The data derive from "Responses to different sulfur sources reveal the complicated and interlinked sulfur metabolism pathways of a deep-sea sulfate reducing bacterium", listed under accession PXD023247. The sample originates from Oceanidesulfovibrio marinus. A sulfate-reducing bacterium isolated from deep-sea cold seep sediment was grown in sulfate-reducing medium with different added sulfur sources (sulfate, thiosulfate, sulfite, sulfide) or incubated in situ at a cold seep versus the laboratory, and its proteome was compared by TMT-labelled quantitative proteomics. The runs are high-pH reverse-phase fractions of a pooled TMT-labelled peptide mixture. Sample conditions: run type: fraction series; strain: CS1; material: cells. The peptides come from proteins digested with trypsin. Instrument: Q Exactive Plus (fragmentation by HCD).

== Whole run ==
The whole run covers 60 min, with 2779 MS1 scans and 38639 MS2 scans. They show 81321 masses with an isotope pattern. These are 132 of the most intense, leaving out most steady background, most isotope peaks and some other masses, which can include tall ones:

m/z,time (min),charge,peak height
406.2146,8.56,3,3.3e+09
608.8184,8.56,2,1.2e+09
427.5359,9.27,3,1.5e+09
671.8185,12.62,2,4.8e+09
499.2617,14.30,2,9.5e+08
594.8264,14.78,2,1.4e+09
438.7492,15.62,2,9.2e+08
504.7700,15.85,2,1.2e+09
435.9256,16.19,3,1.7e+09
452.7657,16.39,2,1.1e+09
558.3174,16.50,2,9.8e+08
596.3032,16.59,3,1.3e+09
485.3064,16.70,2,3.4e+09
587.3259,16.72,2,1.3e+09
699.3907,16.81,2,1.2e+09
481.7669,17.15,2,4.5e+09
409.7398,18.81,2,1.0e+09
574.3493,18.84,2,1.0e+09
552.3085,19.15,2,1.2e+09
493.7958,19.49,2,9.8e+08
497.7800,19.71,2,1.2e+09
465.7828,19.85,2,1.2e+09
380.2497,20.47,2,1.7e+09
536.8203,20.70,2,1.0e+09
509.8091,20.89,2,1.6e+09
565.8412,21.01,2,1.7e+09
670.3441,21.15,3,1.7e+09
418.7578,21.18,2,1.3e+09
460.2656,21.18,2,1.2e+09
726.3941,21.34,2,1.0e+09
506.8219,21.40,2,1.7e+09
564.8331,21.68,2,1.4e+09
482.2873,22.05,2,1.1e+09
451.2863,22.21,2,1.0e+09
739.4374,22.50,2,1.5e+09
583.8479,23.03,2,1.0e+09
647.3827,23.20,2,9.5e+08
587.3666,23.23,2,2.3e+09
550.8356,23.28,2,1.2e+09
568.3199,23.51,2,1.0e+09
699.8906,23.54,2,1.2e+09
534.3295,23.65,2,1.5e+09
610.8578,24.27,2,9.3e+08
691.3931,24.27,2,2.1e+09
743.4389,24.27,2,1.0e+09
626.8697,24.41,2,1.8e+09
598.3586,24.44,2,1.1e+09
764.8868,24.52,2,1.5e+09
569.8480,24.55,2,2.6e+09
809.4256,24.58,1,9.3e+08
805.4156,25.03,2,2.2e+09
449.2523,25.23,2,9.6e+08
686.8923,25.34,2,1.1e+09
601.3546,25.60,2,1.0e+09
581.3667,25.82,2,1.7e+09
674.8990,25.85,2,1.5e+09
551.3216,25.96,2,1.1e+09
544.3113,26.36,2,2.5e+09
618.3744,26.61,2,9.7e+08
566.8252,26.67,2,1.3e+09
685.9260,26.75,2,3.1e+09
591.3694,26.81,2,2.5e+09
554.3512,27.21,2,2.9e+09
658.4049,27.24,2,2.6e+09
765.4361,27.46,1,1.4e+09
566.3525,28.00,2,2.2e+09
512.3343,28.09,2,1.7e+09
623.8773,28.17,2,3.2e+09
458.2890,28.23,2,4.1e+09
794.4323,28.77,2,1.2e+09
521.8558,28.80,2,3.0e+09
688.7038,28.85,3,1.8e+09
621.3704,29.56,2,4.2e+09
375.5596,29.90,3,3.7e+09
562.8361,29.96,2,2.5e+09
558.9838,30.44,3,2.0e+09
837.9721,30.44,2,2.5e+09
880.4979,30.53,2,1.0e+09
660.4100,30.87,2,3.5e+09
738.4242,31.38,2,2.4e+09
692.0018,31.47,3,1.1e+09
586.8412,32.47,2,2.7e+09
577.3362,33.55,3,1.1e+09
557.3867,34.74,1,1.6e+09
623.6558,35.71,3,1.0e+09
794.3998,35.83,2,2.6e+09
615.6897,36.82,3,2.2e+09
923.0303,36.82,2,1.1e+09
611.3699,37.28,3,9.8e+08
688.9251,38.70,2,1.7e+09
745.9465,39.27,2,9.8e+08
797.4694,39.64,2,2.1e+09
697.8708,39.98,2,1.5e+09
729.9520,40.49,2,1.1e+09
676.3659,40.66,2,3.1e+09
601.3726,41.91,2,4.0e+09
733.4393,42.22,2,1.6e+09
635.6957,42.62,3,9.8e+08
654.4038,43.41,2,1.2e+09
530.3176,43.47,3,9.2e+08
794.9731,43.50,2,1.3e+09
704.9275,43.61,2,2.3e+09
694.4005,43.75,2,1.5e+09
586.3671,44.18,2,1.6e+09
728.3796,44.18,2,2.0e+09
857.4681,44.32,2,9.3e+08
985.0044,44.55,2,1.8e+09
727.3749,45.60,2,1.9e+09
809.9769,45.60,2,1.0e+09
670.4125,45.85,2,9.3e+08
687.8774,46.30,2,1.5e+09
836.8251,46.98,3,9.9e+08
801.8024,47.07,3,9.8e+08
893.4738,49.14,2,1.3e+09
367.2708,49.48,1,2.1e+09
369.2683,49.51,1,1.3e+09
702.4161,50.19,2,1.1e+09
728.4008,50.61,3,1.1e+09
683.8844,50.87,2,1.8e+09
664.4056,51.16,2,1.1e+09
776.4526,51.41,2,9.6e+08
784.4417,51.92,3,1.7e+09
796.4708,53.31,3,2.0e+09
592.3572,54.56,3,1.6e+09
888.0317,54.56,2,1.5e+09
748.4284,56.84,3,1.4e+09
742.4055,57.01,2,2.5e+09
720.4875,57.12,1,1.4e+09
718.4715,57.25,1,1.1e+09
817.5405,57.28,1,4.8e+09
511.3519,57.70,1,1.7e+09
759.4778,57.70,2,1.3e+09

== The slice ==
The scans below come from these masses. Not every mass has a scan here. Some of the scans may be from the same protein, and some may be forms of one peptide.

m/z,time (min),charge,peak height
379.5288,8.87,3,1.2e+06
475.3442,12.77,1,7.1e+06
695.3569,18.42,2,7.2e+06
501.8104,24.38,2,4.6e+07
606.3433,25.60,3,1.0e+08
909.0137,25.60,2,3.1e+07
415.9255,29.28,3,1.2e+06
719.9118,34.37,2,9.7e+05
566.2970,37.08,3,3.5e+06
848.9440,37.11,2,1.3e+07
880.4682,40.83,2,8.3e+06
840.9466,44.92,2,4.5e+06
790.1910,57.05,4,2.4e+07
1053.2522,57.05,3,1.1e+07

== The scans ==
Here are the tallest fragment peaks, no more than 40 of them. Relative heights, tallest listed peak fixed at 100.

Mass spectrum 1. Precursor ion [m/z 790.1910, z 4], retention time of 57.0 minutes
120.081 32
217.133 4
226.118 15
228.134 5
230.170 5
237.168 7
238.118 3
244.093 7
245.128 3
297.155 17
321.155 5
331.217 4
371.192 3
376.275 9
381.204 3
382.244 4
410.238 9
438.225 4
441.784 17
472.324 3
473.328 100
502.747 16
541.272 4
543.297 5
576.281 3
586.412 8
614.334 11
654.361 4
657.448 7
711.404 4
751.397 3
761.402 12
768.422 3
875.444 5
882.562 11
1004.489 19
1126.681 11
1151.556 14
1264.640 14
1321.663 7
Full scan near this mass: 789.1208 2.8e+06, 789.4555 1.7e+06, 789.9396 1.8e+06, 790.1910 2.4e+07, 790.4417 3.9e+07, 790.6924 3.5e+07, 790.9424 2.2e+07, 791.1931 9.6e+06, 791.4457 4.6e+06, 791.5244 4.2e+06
Interpreted peaks:
376.275 → y1
473.328 → y2
237.168 → y2^2
586.412 → y3
657.448 → y4
882.562 → y6
441.784 → y6^2
1126.681 → y8
331.217 → b1
543.297 → b3
614.334 → b4
761.402 → b5
875.444 → b6
1004.489 → b7
1151.556 → b8
1264.640 → b9
1321.663 → b10
217.133 → int PF-28
226.118 → int PQ
228.134 → int IN
244.093 → int NE
245.128 → int PF
297.155 → int PQA
371.192 → int PTTA
410.238 → int PQAI
654.361 → int PFPQAI
120.081 → Imm-F
230.170 → intact tag
Top hit: (+229.16)-TPDAFNEFIGPTTAINIPFPQAIPK(+229.16) [very high, 99%]
Protein: Disulfide reductase (DQK91_21720, A0A6P1ZBR9)

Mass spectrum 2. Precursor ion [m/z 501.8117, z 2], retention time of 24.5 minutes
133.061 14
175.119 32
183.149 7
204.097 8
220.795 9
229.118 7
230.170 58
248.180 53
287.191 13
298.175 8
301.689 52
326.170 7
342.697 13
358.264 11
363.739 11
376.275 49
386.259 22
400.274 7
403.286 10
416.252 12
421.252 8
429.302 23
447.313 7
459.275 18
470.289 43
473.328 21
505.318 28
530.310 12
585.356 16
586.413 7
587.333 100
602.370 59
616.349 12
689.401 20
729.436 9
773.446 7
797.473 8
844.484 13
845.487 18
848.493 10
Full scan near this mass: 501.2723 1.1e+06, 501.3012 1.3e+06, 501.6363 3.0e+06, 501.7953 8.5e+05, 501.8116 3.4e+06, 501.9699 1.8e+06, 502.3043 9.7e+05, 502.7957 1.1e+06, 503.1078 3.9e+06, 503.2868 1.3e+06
Interpreted peaks:
175.119 → y1
287.191 → b1
616.349 → b4
729.436 → b5
230.170 → intact tag
Top hit: (+229.16)-GDTLIVR [low, 40%] or (+229.16)-GDTIIVR [very low, 20%]
Protein: Disulfide reductase (DQK91_21720, A0A6P1ZBR9), if the peptide is right

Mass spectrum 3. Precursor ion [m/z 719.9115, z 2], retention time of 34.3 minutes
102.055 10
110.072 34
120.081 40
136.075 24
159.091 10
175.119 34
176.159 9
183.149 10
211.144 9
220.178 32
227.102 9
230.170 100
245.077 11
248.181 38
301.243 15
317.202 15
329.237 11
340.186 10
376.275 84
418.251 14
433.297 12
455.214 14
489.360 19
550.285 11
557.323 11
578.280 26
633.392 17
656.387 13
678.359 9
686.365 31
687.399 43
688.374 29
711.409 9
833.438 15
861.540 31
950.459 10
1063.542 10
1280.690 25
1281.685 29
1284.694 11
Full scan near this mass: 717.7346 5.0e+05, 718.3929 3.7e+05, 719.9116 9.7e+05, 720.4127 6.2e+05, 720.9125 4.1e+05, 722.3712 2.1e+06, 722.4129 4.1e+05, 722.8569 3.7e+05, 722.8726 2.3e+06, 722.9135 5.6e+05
Interpreted peaks:
376.275 → y1
489.360 → y2
861.540 → y6
317.202 → b1
418.251 → b2
578.280 → b3
950.459 → b7
1063.542 → b8
550.285 → a3
120.081 → Imm-F
230.170 → intact tag
Top hit: (+229.16)-STC(+57.02)PFGAIK(+229.16) [very high, 99%]
Protein: Disulfide reductase (DQK91_21720, A0A6P1ZBR9)

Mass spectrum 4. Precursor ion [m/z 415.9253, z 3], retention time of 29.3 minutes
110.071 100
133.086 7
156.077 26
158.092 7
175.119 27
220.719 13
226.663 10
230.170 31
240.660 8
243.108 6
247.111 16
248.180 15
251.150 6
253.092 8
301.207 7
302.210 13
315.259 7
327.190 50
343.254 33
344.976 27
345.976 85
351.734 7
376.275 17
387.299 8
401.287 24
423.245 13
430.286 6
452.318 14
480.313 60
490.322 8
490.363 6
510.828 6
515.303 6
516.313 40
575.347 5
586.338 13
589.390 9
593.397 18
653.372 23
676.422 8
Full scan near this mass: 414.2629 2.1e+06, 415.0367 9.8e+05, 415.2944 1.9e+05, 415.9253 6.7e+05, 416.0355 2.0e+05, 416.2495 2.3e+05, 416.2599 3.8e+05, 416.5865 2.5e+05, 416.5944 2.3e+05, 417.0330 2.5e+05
Interpreted peaks:
175.119 → y1
401.287 → y3
516.313 → y4
653.372 → y5
327.190 → y5^2
343.254 → b1
480.313 → b2
240.660 → b2^2
593.397 → b3
423.245 → b5^2
158.092 → y1-17
315.259 → a1
452.318 → a2
251.150 → int HI
253.092 → int HD
110.071 → Imm-H
230.170 → intact tag
Top hit: (+229.16)-LHIHDLLR [very high, 99%]
Protein: ABC transporter ATP-binding protein (E8L03_07740, A0ABX6NKS0)

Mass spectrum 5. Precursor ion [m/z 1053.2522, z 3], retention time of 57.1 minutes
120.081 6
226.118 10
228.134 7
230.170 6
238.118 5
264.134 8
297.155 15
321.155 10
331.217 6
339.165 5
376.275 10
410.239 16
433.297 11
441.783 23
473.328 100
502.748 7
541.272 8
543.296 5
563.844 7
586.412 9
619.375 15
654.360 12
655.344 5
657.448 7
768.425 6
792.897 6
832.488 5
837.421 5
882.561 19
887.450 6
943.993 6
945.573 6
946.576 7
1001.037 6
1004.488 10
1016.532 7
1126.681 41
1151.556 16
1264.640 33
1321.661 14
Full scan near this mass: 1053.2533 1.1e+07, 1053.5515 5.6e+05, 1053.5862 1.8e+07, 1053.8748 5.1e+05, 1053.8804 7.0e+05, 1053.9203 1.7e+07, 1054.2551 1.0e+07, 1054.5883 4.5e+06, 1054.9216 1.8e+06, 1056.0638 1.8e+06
The same neutral mass as scan 1, in a different charge state and at about the same time. Recurring here: that scan's b10, y1, y2, y3, y4, y6, y6^2 and y8.
Interpreted peaks:
376.275 → y1
473.328 → y2
586.412 → y3
657.448 → y4
882.561 → y6
441.783 → y6^2
1126.681 → y8
563.844 → y8^2
331.217 → b1
543.296 → b3
1004.488 → b7
1151.556 → b8
1264.640 → b9
1321.661 → b10
226.118 → int PQ
228.134 → int IN
297.155 → int PQA
410.239 → int PQAI
654.360 → int PFPQAI
120.081 → Imm-F
230.170 → intact tag
Top hit: (+229.16)-TPDAFNEFIGPTTAINIPFPQAIPK(+229.16) [very high, 99%]
Protein: Disulfide reductase (DQK91_21720, A0A6P1ZBR9)

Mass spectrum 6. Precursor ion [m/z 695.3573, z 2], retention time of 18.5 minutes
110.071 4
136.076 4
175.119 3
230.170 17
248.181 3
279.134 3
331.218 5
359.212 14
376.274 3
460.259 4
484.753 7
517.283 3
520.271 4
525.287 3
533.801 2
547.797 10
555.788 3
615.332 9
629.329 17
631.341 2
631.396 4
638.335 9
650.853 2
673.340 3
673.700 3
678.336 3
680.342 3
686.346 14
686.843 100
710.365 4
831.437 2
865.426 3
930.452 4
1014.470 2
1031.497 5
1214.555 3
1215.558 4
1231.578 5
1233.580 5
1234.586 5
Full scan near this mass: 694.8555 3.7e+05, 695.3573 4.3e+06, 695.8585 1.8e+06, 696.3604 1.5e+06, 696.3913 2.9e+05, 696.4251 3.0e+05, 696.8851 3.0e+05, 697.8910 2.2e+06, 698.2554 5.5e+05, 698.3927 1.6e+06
Interpreted peaks: nothing assigned
Top hit: no peptide assigned

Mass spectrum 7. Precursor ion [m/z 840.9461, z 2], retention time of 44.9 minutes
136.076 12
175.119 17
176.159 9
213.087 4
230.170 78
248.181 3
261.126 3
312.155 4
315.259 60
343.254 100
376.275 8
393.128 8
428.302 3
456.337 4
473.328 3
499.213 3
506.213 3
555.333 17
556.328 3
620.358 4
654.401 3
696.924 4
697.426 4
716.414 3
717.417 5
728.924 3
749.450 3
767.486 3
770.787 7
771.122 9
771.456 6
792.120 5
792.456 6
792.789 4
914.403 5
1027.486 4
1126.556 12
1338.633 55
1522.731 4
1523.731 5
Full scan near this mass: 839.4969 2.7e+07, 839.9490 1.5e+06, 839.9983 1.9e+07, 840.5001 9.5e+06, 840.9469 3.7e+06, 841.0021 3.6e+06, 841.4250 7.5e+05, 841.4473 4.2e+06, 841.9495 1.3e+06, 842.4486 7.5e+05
Interpreted peaks:
175.119 → y1
914.403 → y7
1027.486 → y8
1126.556 → y9
1338.633 → y11
343.254 → b1
555.333 → b3
654.401 → b4
767.486 → b5
315.259 → a1
213.087 → int PD
312.155 → int PDV
136.076 → Imm-Y
230.170 → intact tag
Top hit: (+229.16)-IPDVITSMQYER [high, 90%]
Protein: Disulfide reductase (DQK91_21720, A0A6P1ZBR9)

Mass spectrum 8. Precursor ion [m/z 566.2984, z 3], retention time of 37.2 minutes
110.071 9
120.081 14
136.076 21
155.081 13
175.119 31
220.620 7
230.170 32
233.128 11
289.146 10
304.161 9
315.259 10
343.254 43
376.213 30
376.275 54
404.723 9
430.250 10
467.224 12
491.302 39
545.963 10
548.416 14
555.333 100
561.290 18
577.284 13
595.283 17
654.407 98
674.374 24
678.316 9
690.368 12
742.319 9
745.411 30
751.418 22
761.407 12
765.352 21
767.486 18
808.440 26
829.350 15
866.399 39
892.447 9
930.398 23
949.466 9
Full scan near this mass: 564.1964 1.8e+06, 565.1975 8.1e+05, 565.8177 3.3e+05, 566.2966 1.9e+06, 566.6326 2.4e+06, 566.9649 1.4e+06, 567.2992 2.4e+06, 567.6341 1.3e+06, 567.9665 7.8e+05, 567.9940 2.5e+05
Against scan 7, this peptide measures about 16.00 Da heavier. Recurring here: scan 7's b1, b3, b4, b5 and y1. Moved by the same mass: scan 7's y7 to 930.398.
Interpreted peaks:
175.119 → y1
304.161 → y2
467.224 → y3
595.283 → y4
742.319 → y5
829.350 → y6
930.398 → y7
343.254 → b1
555.333 → b3
654.407 → b4
767.486 → b5
678.316 → y5-64
765.352 → y6-64
866.399 → y7-64
315.259 → a1
136.076 → Imm-Y
230.170 → intact tag
Top hit: (+229.16)-IPDVITSM(+15.99)QYER [very high, 99%]
Protein: Disulfide reductase (DQK91_21720, A0A6P1ZBR9)

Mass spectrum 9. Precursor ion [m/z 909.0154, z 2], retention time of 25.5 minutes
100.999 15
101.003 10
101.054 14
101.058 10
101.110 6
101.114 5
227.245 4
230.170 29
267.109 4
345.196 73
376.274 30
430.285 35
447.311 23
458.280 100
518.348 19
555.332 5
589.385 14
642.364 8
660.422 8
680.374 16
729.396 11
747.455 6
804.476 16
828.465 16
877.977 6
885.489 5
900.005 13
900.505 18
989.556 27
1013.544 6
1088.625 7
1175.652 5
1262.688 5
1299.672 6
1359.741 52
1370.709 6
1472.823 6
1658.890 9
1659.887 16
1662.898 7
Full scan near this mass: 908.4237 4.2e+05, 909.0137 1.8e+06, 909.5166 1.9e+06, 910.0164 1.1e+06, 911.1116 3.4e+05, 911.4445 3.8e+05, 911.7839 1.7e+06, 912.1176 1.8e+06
Interpreted peaks:
376.274 → y1
447.311 → y2
518.348 → y3
589.385 → y4
660.422 → y5
747.455 → y6
804.476 → y7
989.556 → y9
1088.625 → y10
1175.652 → y11
1262.688 → y12
1359.741 → y13
680.374 → y13^2
1472.823 → y14
345.196 → b1
458.280 → b2
555.332 → b3
642.364 → b4
729.396 → b5
828.465 → b6
885.489 → b7
1013.544 → b8
1299.672 → b12
1370.709 → b13
430.285 → a2
900.005 → parent-18^2
900.505 → parent-17^2
230.170 → intact tag
Top hit: (+229.16)-DIPSSVGQGSAAAAK(+229.16) [very high, 99%]
Protein: Disulfide reductase (DQK91_21720, A0A6P1ZBR9)

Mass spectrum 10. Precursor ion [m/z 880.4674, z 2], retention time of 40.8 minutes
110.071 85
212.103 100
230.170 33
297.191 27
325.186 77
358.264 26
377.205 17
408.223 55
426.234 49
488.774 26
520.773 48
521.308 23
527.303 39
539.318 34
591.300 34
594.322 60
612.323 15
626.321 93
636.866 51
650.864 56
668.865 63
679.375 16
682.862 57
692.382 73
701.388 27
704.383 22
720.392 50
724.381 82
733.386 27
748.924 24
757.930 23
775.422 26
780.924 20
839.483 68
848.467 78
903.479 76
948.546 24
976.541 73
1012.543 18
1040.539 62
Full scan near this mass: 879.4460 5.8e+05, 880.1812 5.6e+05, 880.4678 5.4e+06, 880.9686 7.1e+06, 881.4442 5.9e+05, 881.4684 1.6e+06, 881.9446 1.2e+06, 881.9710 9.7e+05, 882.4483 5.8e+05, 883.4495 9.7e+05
Interpreted peaks:
720.392 → y6
377.205 → b1
591.300 → b3
704.383 → b4
775.422 → b5
903.479 → b6
1040.539 → b7
520.773 → b7^2
626.321 → b9^2
682.862 → b10^2
733.386 → b11^2
527.303 → b3-64
839.483 → b6-64
976.541 → b7-64
724.381 → b11-18^2
780.924 → b12-18^2
1012.543 → a7
848.467 → parent-64^2
325.186 → int PNI
426.234 → int PNIT
539.318 → int PNITL
110.071 → Imm-H
230.170 → intact tag
Top hit: (+229.16)-M(+15.99)VDIAQHPNITLY [very high, 99%]
Protein: Disulfide reductase (DQK91_21720, A0A6P1ZBR9)

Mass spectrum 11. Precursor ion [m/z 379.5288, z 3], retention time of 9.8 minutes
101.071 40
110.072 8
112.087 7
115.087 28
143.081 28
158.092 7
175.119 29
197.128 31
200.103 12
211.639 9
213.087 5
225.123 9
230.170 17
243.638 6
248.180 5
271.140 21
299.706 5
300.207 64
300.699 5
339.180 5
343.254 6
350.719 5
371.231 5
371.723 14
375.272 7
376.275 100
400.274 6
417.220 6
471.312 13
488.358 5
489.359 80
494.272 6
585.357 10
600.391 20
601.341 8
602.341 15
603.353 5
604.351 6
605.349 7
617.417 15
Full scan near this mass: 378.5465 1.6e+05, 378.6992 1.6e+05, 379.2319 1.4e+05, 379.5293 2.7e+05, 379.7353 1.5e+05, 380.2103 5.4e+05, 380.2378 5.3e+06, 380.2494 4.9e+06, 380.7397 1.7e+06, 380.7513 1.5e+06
Interpreted peaks:
175.119 → y1
494.272 → y4
158.092 → y1-17
110.072 → Imm-H
112.087 → Imm-R-17
230.170 → intact tag
Top hit: (+229.16)-M(+15.99)HEATFR [high, 90%]
Protein: Disulfide reductase (DQK91_21720, A0A6P1ZBR9)

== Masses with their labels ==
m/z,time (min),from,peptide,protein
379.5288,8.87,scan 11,(+229.16)-M(+15.99)HEATFR,Disulfide reductase (A0A6P1ZBR9)
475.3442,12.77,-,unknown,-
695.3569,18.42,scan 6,unknown,-
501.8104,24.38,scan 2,(+229.16)-GDTLIVR (only a guess),"Disulfide reductase (A0A6P1ZBR9), if the peptide is right"
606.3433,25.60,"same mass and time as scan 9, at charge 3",(+229.16)-DIPSSVGQGSAAAAK(+229.16),Disulfide reductase (A0A6P1ZBR9)
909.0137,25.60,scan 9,(+229.16)-DIPSSVGQGSAAAAK(+229.16),Disulfide reductase (A0A6P1ZBR9)
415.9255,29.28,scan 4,(+229.16)-LHIHDLLR,ABC transporter ATP-binding protein (A0ABX6NKS0)
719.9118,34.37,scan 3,(+229.16)-STC(+57.02)PFGAIK(+229.16),Disulfide reductase (A0A6P1ZBR9)
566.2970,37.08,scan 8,(+229.16)-IPDVITSM(+15.99)QYER,Disulfide reductase (A0A6P1ZBR9)
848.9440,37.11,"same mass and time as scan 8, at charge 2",(+229.16)-IPDVITSM(+15.99)QYER,Disulfide reductase (A0A6P1ZBR9)
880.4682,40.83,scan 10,(+229.16)-M(+15.99)VDIAQHPNITLY,Disulfide reductase (A0A6P1ZBR9)
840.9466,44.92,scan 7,(+229.16)-IPDVITSMQYER,Disulfide reductase (A0A6P1ZBR9)
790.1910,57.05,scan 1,(+229.16)-TPDAFNEFIGPTTAINIPFPQAIPK(+229.16),Disulfide reductase (A0A6P1ZBR9)
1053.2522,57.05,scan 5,(+229.16)-TPDAFNEFIGPTTAINIPFPQAIPK(+229.16),Disulfide reductase (A0A6P1ZBR9)

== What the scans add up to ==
- Scans 1, 3, 5, 7, 8, 9, 10 and 11: 6 peptides of Disulfide reductase (DQK91_21720, A0A6P1ZBR9). These scans cover residues 72-78, 199-211, 257-281, 348-359, 546-560 and 592-600 of its 659 residues. Scan 2 may belong here too.